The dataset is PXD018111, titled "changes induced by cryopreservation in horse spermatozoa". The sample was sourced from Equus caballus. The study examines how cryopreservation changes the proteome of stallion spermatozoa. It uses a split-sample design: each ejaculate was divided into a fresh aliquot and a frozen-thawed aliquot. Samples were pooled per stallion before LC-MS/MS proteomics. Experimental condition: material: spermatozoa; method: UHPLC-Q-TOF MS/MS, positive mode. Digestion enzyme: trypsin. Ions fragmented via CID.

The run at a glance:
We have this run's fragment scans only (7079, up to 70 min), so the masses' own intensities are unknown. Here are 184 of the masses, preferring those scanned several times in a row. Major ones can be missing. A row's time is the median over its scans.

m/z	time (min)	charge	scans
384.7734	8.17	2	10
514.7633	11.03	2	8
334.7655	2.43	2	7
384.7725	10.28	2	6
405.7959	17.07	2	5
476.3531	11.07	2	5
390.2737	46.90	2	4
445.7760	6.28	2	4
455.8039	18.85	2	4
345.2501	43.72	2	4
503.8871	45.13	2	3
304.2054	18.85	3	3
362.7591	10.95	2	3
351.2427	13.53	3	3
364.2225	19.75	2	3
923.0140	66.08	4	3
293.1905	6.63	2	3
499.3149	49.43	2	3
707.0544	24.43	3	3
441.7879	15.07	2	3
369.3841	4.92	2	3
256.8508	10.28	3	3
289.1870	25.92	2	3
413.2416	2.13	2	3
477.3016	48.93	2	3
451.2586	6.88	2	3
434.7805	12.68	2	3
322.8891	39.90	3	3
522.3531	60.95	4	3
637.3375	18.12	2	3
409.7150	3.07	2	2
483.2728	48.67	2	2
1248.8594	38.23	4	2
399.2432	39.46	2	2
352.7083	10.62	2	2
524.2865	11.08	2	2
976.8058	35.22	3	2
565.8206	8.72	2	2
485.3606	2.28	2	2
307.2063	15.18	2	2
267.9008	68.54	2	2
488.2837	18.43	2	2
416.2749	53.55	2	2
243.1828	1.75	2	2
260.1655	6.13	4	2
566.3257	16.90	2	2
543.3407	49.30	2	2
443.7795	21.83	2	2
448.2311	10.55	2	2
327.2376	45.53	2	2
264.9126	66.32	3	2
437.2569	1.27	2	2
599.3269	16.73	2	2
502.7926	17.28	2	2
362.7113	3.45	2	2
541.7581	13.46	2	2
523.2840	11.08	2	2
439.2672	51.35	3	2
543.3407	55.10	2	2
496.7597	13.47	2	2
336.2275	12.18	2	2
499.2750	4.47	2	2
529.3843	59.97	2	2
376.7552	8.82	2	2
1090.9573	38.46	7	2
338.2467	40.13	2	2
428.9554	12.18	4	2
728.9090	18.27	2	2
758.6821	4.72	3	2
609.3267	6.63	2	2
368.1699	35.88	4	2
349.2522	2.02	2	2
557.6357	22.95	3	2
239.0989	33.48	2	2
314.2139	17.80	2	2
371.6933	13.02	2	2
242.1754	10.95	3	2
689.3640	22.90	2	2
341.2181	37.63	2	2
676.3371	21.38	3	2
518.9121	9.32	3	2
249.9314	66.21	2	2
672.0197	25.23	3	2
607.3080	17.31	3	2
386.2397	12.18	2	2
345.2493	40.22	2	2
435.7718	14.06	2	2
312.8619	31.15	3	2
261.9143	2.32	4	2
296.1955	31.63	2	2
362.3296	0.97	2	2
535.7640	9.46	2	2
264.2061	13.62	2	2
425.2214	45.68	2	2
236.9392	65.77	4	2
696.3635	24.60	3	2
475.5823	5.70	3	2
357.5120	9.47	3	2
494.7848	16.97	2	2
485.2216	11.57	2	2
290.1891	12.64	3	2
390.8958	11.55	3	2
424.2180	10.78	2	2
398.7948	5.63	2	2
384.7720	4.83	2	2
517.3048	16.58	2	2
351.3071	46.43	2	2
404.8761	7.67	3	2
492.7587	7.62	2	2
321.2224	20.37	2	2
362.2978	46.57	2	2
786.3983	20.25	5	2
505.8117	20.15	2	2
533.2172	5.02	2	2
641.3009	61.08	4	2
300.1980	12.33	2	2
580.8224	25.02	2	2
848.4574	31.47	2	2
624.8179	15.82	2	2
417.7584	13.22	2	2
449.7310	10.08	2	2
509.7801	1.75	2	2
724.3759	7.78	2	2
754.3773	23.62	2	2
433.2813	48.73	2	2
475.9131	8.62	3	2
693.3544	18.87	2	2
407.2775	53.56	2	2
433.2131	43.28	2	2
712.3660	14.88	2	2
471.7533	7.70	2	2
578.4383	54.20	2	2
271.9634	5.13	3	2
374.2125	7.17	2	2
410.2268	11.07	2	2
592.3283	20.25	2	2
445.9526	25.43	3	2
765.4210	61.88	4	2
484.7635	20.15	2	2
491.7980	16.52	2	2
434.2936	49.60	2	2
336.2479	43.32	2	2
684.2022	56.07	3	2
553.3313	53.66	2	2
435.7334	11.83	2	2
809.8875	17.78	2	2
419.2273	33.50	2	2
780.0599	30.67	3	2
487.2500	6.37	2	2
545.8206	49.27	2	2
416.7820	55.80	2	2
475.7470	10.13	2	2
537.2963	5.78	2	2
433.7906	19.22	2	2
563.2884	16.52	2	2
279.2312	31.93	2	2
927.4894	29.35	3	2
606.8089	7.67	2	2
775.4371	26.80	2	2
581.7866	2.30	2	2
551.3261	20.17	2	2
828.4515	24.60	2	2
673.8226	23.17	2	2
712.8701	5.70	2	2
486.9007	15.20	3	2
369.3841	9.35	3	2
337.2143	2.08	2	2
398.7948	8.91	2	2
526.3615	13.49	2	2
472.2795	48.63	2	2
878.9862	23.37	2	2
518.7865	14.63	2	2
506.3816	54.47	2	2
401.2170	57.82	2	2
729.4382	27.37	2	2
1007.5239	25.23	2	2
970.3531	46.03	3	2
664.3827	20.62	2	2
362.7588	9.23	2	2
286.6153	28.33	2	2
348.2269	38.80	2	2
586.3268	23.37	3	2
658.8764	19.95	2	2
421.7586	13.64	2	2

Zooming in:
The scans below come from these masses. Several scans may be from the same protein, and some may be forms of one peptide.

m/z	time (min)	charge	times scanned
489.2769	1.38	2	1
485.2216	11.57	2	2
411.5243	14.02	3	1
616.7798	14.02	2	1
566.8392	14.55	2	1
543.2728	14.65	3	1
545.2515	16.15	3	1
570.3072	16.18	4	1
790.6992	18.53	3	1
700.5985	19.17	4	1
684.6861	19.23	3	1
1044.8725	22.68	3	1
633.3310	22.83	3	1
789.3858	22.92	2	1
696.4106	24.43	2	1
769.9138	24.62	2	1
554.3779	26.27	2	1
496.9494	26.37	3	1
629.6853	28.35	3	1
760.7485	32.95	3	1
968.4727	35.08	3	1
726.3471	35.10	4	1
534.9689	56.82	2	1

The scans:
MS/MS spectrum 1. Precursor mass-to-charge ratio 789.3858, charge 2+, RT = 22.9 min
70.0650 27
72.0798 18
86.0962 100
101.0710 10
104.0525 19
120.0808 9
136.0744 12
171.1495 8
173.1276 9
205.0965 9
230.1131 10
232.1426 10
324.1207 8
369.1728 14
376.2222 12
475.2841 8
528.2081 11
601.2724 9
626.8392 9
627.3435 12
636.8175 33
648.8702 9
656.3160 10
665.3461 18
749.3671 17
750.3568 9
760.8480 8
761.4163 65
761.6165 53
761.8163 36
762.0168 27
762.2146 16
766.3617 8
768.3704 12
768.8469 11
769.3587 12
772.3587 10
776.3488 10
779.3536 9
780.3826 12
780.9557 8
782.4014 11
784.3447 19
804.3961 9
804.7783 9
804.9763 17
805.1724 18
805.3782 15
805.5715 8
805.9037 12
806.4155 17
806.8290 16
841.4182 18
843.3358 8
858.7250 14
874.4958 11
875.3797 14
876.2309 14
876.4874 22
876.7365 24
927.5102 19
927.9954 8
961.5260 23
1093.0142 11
Peak annotations: y2 +GR 232.1426, y7 804.3961, y11++ 636.8175, b2 +GF 205.0965, p-H2O++ 780.3826, imm(P) 70.0650, imm(V) 72.0798, imm(L/I) 86.0962, imm(Q) 101.0710, imm(M) 104.0525, imm(F) 120.0808
Proposed peptide: GFTPEELMVQVDGR (prob. 90%)

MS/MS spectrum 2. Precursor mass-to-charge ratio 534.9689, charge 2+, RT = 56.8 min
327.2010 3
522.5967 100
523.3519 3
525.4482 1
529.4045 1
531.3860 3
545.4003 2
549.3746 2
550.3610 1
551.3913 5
Peak annotations: none made
Proposed peptide: unidentified

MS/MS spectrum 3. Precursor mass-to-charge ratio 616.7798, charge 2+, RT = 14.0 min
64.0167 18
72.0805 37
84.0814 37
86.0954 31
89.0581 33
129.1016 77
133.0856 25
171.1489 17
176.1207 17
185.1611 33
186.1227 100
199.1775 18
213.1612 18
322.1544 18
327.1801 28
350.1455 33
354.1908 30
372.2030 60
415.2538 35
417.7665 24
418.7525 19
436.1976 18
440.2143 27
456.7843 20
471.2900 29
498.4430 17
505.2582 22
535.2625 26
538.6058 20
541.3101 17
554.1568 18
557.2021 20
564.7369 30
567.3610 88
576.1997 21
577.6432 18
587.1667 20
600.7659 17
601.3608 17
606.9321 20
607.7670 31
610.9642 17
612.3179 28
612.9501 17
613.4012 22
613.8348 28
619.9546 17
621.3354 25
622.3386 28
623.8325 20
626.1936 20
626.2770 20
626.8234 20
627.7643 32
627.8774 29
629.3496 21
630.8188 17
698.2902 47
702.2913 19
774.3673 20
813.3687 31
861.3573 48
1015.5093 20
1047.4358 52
Peak annotations: y3 +C(+57.02)TR 436.1976, y5 +FD 698.2902, y6 +Y 861.3573, y7 +W 1047.4358, b2 +GK 186.1227, b3 +W 372.2030, b4 +Y 535.2625, b3-H2O 354.1908, p-H2O++ 607.7670, imm(K-NH3) 84.0814
Proposed peptide: GKWYFDC(+57.02)TR (prob. 95%)

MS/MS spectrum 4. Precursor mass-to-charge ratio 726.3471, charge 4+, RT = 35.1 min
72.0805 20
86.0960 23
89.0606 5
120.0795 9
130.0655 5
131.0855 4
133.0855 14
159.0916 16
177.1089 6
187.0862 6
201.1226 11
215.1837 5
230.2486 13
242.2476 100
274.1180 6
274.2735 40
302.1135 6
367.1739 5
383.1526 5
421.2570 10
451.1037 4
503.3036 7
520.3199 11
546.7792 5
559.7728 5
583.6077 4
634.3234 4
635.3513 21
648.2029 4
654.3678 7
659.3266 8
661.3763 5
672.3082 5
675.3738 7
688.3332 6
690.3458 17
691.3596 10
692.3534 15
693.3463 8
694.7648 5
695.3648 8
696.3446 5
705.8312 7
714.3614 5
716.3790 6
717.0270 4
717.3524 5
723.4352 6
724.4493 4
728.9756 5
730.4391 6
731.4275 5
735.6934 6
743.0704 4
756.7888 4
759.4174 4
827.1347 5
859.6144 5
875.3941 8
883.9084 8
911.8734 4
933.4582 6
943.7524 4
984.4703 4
Peak annotations: y5 672.3082, y10++ 705.8312, y13++ +QDI 883.9084, y14++ +V 933.4582, b4 421.2570, b5 +V 520.3199, b6 +D 635.3513, b12++ 690.3458, y13-NH3++ 875.3941, imm(V) 72.0805, imm(L/I) 86.0960, imm(F) 120.0795, imm(W) 159.0916
Proposed peptide: HGIIVDWDTVQDIWEYLFHQEMK (prob. 90%)

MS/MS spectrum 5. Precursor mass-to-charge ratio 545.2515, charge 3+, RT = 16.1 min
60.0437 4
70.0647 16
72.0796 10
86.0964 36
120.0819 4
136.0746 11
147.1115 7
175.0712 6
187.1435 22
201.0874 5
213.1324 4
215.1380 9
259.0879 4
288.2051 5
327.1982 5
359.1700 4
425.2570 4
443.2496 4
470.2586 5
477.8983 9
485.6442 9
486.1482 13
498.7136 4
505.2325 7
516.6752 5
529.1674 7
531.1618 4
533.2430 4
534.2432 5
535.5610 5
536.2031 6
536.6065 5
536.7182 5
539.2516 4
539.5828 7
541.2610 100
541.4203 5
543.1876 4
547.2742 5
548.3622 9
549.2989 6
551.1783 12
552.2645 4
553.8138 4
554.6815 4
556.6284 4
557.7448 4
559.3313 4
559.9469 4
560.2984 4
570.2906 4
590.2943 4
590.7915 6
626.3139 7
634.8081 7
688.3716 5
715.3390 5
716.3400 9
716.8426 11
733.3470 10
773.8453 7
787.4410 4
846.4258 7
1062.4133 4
Peak annotations: y3 +LHR 425.2570, y3++ 213.1324, y9++ 570.2906, y10++ +E 634.8081, y11++ +Y 716.3400, y11+++ 477.8983, y12++ +D 773.8453, b9 1062.4133, a1 60.0437, a2 175.0712, p-H2O+++ 539.2516, p-NH3+++ 539.5828, imm(P) 70.0647, imm(L/I) 86.0964, imm(F) 120.0819, imm(Y) 136.0746, y11++ 13C 716.8426
Proposed peptide: SDYEEHGPFFLHR (prob. 98%)

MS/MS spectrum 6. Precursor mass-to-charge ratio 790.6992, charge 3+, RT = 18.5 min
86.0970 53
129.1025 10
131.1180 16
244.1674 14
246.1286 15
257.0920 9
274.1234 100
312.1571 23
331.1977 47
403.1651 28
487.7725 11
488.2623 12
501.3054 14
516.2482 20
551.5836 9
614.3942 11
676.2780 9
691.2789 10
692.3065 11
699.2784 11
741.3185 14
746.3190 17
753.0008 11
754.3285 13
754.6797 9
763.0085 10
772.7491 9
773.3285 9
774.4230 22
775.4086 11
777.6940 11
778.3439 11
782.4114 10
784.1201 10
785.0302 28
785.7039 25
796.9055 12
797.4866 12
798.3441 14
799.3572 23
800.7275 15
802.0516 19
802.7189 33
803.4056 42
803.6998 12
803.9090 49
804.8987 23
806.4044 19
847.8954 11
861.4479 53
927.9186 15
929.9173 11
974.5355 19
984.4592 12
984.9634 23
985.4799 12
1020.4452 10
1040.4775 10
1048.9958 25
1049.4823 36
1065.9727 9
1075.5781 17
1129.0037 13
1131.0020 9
Peak annotations: y2 +PK 244.1674, y3 +S 331.1977, y5 +GL 501.3054, y6 +I 614.3942, y7 +C(+57.02) 774.4230, y8 +S 861.4479, y9 +L 974.5355, y9++ 487.7725, y10 +T 1075.5781, y15++ 847.8954, y16++ +C(+57.02) 927.9186, y17++ +L 984.4592, y18++ +E 1048.9958, y19++ +C(+57.02) 1129.0037, y19+++ 753.0008, b2 +IC(+57.02) 274.1234, b3 +E 403.1651, b4 +L 516.2482, b5 +C(+57.02) 676.2780, b17++ 1020.4452, y1-H2O 129.1025, y18-NH3++ 1040.4775, b12-H2O++ 746.3190, a2 246.1286, p-NH3+++ 785.0302, imm(L/I) 86.0970, y17++ 13C 984.9634
Proposed peptide: IC(+57.02)ELC(+57.02)SC(+57.02)KDETLSC(+57.02)IGLSPK (prob. 99%)

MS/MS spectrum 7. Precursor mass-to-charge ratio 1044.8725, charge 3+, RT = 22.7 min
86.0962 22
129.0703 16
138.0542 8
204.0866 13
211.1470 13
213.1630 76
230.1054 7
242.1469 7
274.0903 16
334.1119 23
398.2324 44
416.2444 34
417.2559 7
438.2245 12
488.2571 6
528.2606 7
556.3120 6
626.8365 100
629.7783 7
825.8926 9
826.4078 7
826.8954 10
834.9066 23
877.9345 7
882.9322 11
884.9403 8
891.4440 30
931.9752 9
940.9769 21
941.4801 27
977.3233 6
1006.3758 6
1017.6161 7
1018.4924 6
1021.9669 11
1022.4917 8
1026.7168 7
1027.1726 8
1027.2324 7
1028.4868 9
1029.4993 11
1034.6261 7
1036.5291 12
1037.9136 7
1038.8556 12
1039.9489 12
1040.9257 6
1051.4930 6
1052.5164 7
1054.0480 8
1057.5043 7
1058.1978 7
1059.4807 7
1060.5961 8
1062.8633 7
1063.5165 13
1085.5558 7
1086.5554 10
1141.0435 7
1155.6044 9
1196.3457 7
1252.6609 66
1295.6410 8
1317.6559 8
Peak annotations: y11 1155.6044, y12 +P 1252.6609, y12++ 626.8365, y25++ 1317.6559, b6 556.3120, b16++ 834.9066, b17++ +L 891.4440, b18++ +V 940.9769, b16-H2O++ 825.8926, b17-NH3++ 882.9322, b18-H2O++ 931.9752, b20-NH3++ 1029.4993, b21-H2O++ 1085.5558, p-H2O+++ 1038.8556, imm(L/I) 86.0962, b18++ 13C 941.4801
Proposed peptide: QTVGLGQAGDHQSFEILVPPLDGQSSKPAR (prob. 60%) or another sequence or form (prob. 40%)

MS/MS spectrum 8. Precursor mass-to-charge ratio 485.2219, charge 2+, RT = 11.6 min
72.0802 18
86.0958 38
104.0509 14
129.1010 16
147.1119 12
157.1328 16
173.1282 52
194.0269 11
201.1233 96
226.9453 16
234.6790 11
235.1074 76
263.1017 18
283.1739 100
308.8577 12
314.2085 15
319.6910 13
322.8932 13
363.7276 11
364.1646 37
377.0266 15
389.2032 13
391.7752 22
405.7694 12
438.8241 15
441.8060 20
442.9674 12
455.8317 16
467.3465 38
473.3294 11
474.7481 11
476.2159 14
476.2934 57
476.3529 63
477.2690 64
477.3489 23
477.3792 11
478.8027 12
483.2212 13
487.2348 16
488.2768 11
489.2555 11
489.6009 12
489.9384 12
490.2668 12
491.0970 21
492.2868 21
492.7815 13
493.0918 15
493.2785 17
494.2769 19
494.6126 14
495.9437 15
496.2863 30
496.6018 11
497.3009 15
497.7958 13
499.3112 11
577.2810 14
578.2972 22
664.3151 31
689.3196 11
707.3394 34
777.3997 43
Peak annotations: y1 +K 147.1119, y3 +GC(+57.02) 364.1646, y5 +TL 578.2972, y6 +E 707.3394, b2 +DF 263.1017, y1-H2O 129.1010, y6-H2O 689.3196, a2 235.1074, p-H2O++ 476.2159, imm(L/I) 86.0958
Proposed peptide: DFETLGC(+57.02)K (prob. 55%) or another sequence or form (prob. 45%)

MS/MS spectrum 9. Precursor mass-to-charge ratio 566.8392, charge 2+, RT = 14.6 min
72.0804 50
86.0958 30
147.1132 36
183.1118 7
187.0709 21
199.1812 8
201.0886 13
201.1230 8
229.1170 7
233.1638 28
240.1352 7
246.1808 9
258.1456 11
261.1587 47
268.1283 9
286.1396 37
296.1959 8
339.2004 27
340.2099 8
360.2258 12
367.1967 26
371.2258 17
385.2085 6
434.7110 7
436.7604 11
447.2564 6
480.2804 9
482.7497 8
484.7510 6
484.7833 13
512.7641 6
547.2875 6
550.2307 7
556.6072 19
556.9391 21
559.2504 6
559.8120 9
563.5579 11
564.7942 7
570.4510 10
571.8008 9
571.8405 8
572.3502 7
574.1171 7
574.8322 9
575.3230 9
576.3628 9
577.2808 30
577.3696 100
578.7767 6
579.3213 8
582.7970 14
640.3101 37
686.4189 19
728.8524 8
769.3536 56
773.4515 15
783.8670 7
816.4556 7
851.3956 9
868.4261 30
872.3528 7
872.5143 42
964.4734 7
Peak annotations: y1 +K 147.1132, y6 686.4189, y7 +S 773.4515, y8 +V 872.5143, y8++ 436.7604, b2 +FI 261.1587, b3 +V 360.2258, b4 +S 447.2564, b9-H2O++ 484.7833, a2 233.1638, imm(V) 72.0804, imm(L/I) 86.0958
Proposed peptide: FIVSPSNLKK (prob. 90%)

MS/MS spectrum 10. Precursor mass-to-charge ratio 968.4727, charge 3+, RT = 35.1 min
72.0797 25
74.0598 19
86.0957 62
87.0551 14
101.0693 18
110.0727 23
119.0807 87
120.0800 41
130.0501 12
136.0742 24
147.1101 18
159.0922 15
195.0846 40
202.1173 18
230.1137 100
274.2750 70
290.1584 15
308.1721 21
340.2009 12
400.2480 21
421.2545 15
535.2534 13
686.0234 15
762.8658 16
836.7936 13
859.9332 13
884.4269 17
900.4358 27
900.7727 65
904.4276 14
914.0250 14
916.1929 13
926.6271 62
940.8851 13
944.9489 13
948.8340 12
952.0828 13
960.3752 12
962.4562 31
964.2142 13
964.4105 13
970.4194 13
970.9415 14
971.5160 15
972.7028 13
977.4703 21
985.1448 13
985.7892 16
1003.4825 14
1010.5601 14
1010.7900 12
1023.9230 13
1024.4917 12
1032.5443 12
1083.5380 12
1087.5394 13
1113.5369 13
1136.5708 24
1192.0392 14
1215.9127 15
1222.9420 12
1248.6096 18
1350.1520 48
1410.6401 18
Peak annotations: y1 +K 147.1101, y1++ 74.0598, y4 +QEM 535.2534, y10 1410.6401, y18++ 1192.0392, b2 +HG 195.0846, b3 +I 308.1721, b4 +I 421.2545, b10 1136.5708, b15++ 904.4276, b20++ 1248.6096, b3-H2O 290.1584, b16-NH3++ 977.4703, p-NH3+++ 962.4562, imm(V) 72.0797, imm(L/I) 86.0957, imm(Q) 101.0693, imm(H) 110.0727, imm(F) 120.0800, imm(Y) 136.0742, imm(W) 159.0922
Proposed peptide: HGIIVDWDTVQDIWEYLFHQEMK at M+1 (prob. 40%) or another sequence or form (prob. 60%)

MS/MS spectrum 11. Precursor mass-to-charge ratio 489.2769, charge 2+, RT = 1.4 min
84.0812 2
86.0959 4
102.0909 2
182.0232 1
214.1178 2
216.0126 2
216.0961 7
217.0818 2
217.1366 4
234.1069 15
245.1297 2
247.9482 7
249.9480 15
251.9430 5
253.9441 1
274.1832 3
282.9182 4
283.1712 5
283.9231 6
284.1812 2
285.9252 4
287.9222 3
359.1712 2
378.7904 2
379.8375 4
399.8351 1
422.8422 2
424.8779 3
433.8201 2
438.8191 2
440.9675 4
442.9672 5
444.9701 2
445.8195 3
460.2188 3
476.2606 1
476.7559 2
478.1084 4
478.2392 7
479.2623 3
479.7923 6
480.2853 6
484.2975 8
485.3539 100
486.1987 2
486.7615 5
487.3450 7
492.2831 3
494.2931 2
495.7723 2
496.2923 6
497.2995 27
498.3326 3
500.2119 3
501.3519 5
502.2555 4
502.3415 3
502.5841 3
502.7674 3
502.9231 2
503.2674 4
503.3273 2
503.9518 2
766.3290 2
Peak annotations: none made
Proposed peptide: not identified

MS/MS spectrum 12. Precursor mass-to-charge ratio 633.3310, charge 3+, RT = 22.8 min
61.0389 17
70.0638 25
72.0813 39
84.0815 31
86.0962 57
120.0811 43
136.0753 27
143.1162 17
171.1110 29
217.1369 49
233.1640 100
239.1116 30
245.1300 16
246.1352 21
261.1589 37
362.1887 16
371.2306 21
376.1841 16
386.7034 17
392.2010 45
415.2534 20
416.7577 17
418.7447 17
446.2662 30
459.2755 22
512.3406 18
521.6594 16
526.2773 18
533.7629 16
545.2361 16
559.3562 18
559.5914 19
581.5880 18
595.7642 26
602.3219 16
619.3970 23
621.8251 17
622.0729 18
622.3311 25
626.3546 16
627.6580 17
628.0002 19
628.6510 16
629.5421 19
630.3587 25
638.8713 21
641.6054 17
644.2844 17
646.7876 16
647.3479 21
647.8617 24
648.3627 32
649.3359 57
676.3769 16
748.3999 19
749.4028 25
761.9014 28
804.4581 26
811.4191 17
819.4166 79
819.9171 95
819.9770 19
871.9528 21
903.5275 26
Peak annotations: y5 647.3479, y11++ 647.8617, y12++ +G 676.3769, y14++ +NG 761.9014, y15++ +D 819.4166, b2 +FL 261.1589, b3 +D 376.1841, a2 233.1640, p-NH3+++ 627.6580, imm(P) 70.0638, imm(V) 72.0813, imm(K-NH3) 84.0815, imm(L/I) 86.0962, imm(F) 120.0811, imm(Y) 136.0753, y11++ 13C 648.3627, y15++ 13C 819.9171
Proposed peptide: FLDNGGSGYVLKPDFLR (prob. 90%)

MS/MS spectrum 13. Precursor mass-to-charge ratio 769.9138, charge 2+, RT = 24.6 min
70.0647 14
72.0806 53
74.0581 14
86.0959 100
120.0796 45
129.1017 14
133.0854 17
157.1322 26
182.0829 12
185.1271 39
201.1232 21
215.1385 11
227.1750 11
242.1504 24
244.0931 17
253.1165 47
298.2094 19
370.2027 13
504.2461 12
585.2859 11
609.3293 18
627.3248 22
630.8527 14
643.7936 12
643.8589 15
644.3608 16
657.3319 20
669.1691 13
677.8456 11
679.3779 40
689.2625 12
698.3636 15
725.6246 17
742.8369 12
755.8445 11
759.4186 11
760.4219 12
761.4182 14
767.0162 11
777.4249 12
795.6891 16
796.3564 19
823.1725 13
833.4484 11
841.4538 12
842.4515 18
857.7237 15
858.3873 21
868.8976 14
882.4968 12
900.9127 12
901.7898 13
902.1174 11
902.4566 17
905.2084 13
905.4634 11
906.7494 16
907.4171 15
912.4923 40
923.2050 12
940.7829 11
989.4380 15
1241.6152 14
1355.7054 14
Peak annotations: y1 +Y 182.0829, y2 +A 253.1165, y6 657.3319, y8 +AL 841.4538, y9 +A 912.4923, y12 +DDV 1241.6152, y13++ +L 677.8456, b2 +LA 185.1271, b3 +L 298.2094, b6 +DDV 627.3248, b7 +A 698.3636, b9 +AL 882.4968, b13++ 643.8589, b14++ +A 679.3779, b6-H2O 609.3293, a2 157.1322, internal-VAA 242.1504, imm(P) 70.0647, imm(V) 72.0806, imm(L/I) 86.0959, b13++ 13C 644.3608
Proposed peptide: LALDDVAALHGPIAY (prob. 99%)

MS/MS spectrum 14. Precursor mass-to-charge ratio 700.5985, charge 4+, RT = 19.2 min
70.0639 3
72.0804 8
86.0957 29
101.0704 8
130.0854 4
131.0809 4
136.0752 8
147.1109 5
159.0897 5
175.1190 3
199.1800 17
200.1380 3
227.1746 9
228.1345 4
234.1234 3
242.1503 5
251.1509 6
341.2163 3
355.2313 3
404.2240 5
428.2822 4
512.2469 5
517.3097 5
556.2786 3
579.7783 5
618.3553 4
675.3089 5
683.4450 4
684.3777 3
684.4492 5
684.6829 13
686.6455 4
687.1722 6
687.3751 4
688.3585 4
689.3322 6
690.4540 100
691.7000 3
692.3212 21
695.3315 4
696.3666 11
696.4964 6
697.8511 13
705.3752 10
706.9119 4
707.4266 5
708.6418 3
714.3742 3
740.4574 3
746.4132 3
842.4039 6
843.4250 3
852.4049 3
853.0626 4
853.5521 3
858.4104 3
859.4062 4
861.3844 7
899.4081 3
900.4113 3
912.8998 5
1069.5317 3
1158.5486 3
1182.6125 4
Peak annotations: y1 +R 175.1190, y3 +TQ 404.2240, y4 +L 517.3097, y5 +T 618.3553, y6 +Q 746.4132, y22+++ 858.4104, b2 +II 227.1746, b3 +Q 355.2313, a2 199.1800, imm(P) 70.0639, imm(L/I) 86.0957, imm(Q) 101.0704
Proposed peptide: IIQASMNPSSHKLDEELC(+57.02)QTLTQR (prob. 90%)

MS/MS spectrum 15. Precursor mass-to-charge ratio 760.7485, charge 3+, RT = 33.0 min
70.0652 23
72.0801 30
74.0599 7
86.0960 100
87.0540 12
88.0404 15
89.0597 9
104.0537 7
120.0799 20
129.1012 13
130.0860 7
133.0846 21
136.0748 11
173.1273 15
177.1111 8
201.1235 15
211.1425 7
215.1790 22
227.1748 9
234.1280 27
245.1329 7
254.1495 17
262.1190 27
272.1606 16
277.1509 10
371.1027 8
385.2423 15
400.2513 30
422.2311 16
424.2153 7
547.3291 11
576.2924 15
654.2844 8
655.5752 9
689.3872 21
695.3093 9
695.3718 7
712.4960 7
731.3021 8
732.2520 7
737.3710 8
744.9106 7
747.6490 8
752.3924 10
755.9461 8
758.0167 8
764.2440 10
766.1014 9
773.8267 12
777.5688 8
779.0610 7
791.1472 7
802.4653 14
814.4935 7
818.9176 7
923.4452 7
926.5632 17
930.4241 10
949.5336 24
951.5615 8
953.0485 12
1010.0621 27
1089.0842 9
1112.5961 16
Peak annotations: y1++ +K 74.0599, y9 926.5632, y15++ 814.4935, y18++ +DFE 1010.0621, b2 +NF 262.1190, y1-H2O 129.1012, y1-NH3 130.0860, a1 87.0540, imm(P) 70.0652, imm(V) 72.0801, imm(L/I) 86.0960, imm(D) 88.0404, imm(F) 120.0799
Proposed peptide: NFDFEDVFVKIPLAIAQVSK (prob. 60%) or another sequence or form (prob. 40%)

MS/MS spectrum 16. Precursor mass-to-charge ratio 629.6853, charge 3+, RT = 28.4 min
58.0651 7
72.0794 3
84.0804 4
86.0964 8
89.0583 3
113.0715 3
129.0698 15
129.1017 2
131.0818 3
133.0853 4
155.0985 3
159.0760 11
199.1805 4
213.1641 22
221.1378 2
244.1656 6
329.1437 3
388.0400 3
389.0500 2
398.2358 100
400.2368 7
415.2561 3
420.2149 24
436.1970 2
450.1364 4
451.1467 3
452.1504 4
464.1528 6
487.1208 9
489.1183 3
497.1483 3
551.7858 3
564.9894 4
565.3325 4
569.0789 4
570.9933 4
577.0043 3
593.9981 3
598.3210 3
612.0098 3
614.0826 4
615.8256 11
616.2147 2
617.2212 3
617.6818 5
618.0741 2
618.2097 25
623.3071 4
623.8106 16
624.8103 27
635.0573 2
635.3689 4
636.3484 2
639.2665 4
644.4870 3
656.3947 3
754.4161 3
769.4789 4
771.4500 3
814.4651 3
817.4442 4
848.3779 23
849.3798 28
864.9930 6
Peak annotations: y2 +PK 244.1656, y6 656.3947, y7 +L 769.4789, y15++ 814.4651, y16++ +T 864.9930, b2 +AS 159.0760, y1-H2O 129.1017, b4-H2O 329.1437, a2 131.0818, imm(K-NH3) 84.0804, imm(L/I) 86.0964
Proposed peptide: ASTSSTNLKDILADLIPK (prob. 80%) or another sequence or form (prob. 20%)

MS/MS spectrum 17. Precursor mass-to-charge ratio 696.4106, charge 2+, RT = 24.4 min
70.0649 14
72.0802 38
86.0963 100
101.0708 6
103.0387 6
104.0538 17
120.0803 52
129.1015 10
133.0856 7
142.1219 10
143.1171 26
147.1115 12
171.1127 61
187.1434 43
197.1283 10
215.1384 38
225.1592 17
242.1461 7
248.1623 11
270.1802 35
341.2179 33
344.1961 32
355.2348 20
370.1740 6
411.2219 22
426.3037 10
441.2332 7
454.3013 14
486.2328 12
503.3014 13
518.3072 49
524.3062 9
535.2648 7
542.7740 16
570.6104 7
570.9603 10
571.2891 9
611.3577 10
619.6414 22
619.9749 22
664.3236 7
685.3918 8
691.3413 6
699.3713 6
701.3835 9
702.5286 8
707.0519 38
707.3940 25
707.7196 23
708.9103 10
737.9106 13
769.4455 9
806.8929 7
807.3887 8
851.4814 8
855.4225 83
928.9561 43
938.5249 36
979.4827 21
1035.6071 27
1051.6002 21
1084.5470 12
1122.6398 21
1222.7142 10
Peak annotations: y1 +K 147.1115, y2 +T 248.1623, y3 +Y 411.2219, y4 +I 524.3062, y7 +DLV 851.4814, y8 +S 938.5249, y9 +L 1051.6002, y10 +A 1122.6398, y11++ +V 611.3577, b2 +VA 171.1127, b3 +V 270.1802, b4 +A 341.2179, b5 +L 454.3013, b8 +SDL 769.4455, y1-H2O 129.1015, a2 143.1171, a5 426.3037, internal-AVAL 355.2348, imm(V) 72.0802, imm(L/I) 86.0963
Proposed peptide: VAVALSDLVIYTK (prob. 99%)

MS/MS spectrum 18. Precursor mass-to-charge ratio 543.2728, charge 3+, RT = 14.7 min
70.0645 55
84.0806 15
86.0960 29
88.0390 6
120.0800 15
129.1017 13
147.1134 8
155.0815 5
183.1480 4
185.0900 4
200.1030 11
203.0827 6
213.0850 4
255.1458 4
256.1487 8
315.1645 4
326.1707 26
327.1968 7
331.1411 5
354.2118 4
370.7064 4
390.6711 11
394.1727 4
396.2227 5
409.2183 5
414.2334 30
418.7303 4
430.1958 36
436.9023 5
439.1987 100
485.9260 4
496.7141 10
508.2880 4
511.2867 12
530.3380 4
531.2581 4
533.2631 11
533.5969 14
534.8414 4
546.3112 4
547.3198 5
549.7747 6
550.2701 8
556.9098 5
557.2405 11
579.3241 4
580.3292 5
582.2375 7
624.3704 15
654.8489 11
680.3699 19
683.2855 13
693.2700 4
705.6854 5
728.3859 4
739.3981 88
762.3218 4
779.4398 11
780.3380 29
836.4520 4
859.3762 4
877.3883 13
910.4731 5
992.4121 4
Peak annotations: y1 +K 147.1134, y10++ 549.7747, y12++ +PI 654.8489, y12+++ 436.9023, y13++ +F 728.3859, y13+++ 485.9260, y1-H2O 129.1017, imm(P) 70.0645, imm(K-NH3) 84.0806, imm(L/I) 86.0960, imm(D) 88.0390, imm(F) 120.0800
Proposed peptide: GDFPIALEHDSKGNK (prob. 90%)

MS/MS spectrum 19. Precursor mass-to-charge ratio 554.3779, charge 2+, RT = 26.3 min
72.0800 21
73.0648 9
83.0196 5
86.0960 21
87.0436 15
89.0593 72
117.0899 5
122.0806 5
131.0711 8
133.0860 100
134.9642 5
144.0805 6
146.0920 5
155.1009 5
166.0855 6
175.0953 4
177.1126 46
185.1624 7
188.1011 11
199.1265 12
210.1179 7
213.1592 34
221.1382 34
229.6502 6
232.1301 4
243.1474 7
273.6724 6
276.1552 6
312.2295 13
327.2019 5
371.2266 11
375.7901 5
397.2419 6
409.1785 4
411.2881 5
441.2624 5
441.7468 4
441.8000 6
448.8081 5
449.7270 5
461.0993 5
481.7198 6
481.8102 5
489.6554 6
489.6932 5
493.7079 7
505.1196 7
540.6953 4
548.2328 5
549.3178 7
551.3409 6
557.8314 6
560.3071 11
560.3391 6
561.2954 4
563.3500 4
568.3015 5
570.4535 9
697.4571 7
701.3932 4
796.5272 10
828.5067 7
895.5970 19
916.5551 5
Peak annotations: y6 697.4571, y7 +V 796.5272, y8 +V 895.5970, b2 +VL 213.1592, b3 +V 312.2295, a2 185.1624, imm(V) 72.0800, imm(L/I) 86.0960
Proposed peptide: VLVVNLPILK (prob. 90%)

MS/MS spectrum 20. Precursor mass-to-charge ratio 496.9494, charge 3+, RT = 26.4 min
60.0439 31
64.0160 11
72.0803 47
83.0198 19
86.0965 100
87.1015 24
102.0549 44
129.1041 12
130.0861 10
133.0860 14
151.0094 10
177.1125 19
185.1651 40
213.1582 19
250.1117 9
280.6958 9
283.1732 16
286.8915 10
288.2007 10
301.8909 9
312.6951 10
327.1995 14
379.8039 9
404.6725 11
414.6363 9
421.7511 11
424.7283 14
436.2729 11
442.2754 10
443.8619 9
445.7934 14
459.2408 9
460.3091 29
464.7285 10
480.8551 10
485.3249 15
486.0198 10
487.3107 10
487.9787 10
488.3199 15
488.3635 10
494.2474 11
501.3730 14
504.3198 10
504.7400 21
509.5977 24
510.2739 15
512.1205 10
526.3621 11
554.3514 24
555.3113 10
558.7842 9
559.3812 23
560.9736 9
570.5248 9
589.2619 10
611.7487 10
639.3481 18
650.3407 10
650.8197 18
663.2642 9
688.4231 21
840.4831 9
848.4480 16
Peak annotations: y4 460.3091, y5 +V 559.3812, y6 +E 688.4231, y7 +C(+57.02) 848.4480, y7++ 424.7283, b2 +LV 213.1582, b5 +LDL 554.3514, y1-NH3 130.0861, y8-H2O++ 459.2408, a2 185.1651, imm(S) 60.0439, imm(V) 72.0803, imm(L/I) 86.0965, imm(E) 102.0549, imm(L/I) 13C 87.1015
Proposed peptide: LVLDLSC(+57.02)EVSLLK (prob. 99%)

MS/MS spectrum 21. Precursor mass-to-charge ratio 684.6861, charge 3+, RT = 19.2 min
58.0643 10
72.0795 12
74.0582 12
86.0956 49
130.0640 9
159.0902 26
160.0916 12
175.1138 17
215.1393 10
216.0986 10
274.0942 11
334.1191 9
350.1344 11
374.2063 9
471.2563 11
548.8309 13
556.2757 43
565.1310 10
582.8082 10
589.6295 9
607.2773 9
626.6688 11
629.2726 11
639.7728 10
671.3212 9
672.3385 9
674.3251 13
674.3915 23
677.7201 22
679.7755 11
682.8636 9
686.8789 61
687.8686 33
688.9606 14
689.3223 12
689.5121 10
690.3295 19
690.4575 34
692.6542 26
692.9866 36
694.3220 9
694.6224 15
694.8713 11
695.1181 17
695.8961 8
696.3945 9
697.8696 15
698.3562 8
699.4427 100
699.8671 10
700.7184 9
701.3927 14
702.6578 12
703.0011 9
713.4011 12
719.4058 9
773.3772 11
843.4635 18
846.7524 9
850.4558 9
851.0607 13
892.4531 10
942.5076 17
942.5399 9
Peak annotations: y9++ 556.2757, b6 713.4011, b8++ +ID 471.2563, imm(L/I) 86.0956, imm(W) 159.0902
Proposed peptide: LRNSELIDPSFQWHGPR (prob. 60%) or another sequence or form (prob. 40%)

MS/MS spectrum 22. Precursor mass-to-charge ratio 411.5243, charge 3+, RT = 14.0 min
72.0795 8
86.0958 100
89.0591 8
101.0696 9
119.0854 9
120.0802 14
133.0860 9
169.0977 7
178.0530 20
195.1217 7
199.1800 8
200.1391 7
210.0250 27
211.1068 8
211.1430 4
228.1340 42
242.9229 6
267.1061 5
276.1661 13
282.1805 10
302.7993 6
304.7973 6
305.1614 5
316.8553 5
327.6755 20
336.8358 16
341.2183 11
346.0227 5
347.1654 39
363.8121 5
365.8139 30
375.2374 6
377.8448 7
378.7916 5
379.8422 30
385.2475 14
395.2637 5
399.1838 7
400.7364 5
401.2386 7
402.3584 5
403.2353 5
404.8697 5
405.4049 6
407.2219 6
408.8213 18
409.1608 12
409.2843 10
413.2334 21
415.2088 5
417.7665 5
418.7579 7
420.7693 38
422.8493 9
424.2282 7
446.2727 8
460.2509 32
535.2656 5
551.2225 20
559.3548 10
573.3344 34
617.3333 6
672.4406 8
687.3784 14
Peak annotations: y2 +TR 276.1661, y4 +DC(+57.02) 551.2225, b4 535.2656, b6++ +FD 399.1838, y4-H2O++ 267.1061, b2-NH3 169.0977, imm(F) 120.0802
Proposed peptide: GKWYFDC(+57.02)TR (prob. 90%)

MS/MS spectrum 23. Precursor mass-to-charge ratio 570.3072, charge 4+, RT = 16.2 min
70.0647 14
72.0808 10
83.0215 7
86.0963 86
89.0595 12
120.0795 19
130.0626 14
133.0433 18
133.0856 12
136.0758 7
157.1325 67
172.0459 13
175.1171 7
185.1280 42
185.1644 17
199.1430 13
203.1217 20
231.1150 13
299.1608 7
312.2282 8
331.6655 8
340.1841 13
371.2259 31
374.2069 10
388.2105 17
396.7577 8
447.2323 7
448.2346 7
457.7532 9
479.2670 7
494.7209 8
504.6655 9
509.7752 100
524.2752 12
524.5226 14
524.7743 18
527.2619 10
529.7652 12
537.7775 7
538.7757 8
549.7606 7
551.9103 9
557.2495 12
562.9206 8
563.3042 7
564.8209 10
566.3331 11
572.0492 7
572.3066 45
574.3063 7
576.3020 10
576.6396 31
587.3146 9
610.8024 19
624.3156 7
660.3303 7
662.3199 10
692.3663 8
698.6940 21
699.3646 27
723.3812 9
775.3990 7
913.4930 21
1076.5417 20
Peak annotations: y1 +R 175.1171, y4 +HTN 527.2619, y5 +P 624.3156, y9++ 509.7752, y9+++ 340.1841, y11++ +SD 610.8024, y12++ +V 660.3303, y19+++ 698.6940, b2 +IA 185.1280, a2 157.1325, internal-VLV 312.2282, internal-PEQHAV 662.3199, imm(P) 70.0647, imm(V) 72.0808, imm(L/I) 86.0963
Proposed peptide: IAPEQHAVLVSDPPLSPHTNR (prob. 90%)

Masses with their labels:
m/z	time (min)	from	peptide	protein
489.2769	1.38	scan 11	unlabelled	-
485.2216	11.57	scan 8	DFETLGC(+57.02)K (uncertain)	IL4I1, if the peptide is right
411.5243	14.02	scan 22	GKWYFDC(+57.02)TR	Fibronectin type-II domain-containing protein (A0A3Q2I719)
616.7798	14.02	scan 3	GKWYFDC(+57.02)TR	Fibronectin type-II domain-containing protein (A0A3Q2I719)
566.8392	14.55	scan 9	FIVSPSNLKK	LRRC37A/B like protein 1 C-terminal domain-containing protein (A0A9L0T5T2)
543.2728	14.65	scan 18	GDFPIALEHDSKGNK	PACRG
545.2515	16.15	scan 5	SDYEEHGPFFLHR	ACTL7A
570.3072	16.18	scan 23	IAPEQHAVLVSDPPLSPHTNR	ACTL7A
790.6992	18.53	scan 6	IC(+57.02)ELC(+57.02)SC(+57.02)KDETLSC(+57.02)IGLSPK	LRRC37A/B like protein 1 C-terminal domain-containing protein (A0A9L0T5T2)
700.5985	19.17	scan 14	IIQASMNPSSHKLDEELC(+57.02)QTLTQR	SPATC1
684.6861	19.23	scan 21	LRNSELIDPSFQWHGPR (uncertain)	ZPBP, if the peptide is right
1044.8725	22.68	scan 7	QTVGLGQAGDHQSFEILVPPLDGQSSKPAR (uncertain)	LRRC37A/B like protein 1 C-terminal domain-containing protein (A0A9L0T5T2), if the peptide is right
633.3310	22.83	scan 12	FLDNGGSGYVLKPDFLR	PLCZ1
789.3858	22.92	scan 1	GFTPEELMVQVDGR	HSPB9
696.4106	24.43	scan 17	VAVALSDLVIYTK	PLCZ1
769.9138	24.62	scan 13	LALDDVAALHGPIAY	IL4I1
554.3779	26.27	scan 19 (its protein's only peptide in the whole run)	VLVVNLPILK	DNAH10 (rests on one peptide)
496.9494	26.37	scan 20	LVLDLSC(+57.02)EVSLLK	ZPBP
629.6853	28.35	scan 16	ASTSSTNLKDILADLIPK (uncertain)	Citrate synthase (F6XMS1), if the peptide is right
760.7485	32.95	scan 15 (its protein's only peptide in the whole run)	NFDFEDVFVKIPLAIAQVSK (uncertain)	NADH dehydrogenase [ubiquinone] 1 alpha subcomplex subunit 9, mitochondrial (K9K273), if the peptide is right (rests on one peptide)
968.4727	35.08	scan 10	HGIIVDWDTVQDIWEYLFHQEMK at M+1 (only a guess)	ACTL7A, if the peptide is right
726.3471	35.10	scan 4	HGIIVDWDTVQDIWEYLFHQEMK	ACTL7A
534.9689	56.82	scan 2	unlabelled	-

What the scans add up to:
- Scans 4, 5 and 23: 3 peptides of Actin-like protein 7A (ACTL7A, F6R304). These scans cover residues 150-193 and 433-445 of its 448 residues. Scan 10 may belong here too.
- Scans 6 and 9: 2 peptides of LRRC37A/B like protein 1 C-terminal domain-containing protein (LOC100063851, A0A9L0T5T2). These scans cover residues 222-231 and 1082-1101 of its 2060 residues. Scan 7 may belong here too.
- Scans 12 and 17: 2 peptides of Phosphoinositide phospholipase C (PLCZ1, A0A0B4KE72). These scans cover residues 373-385 and 477-493 of its 638 residues.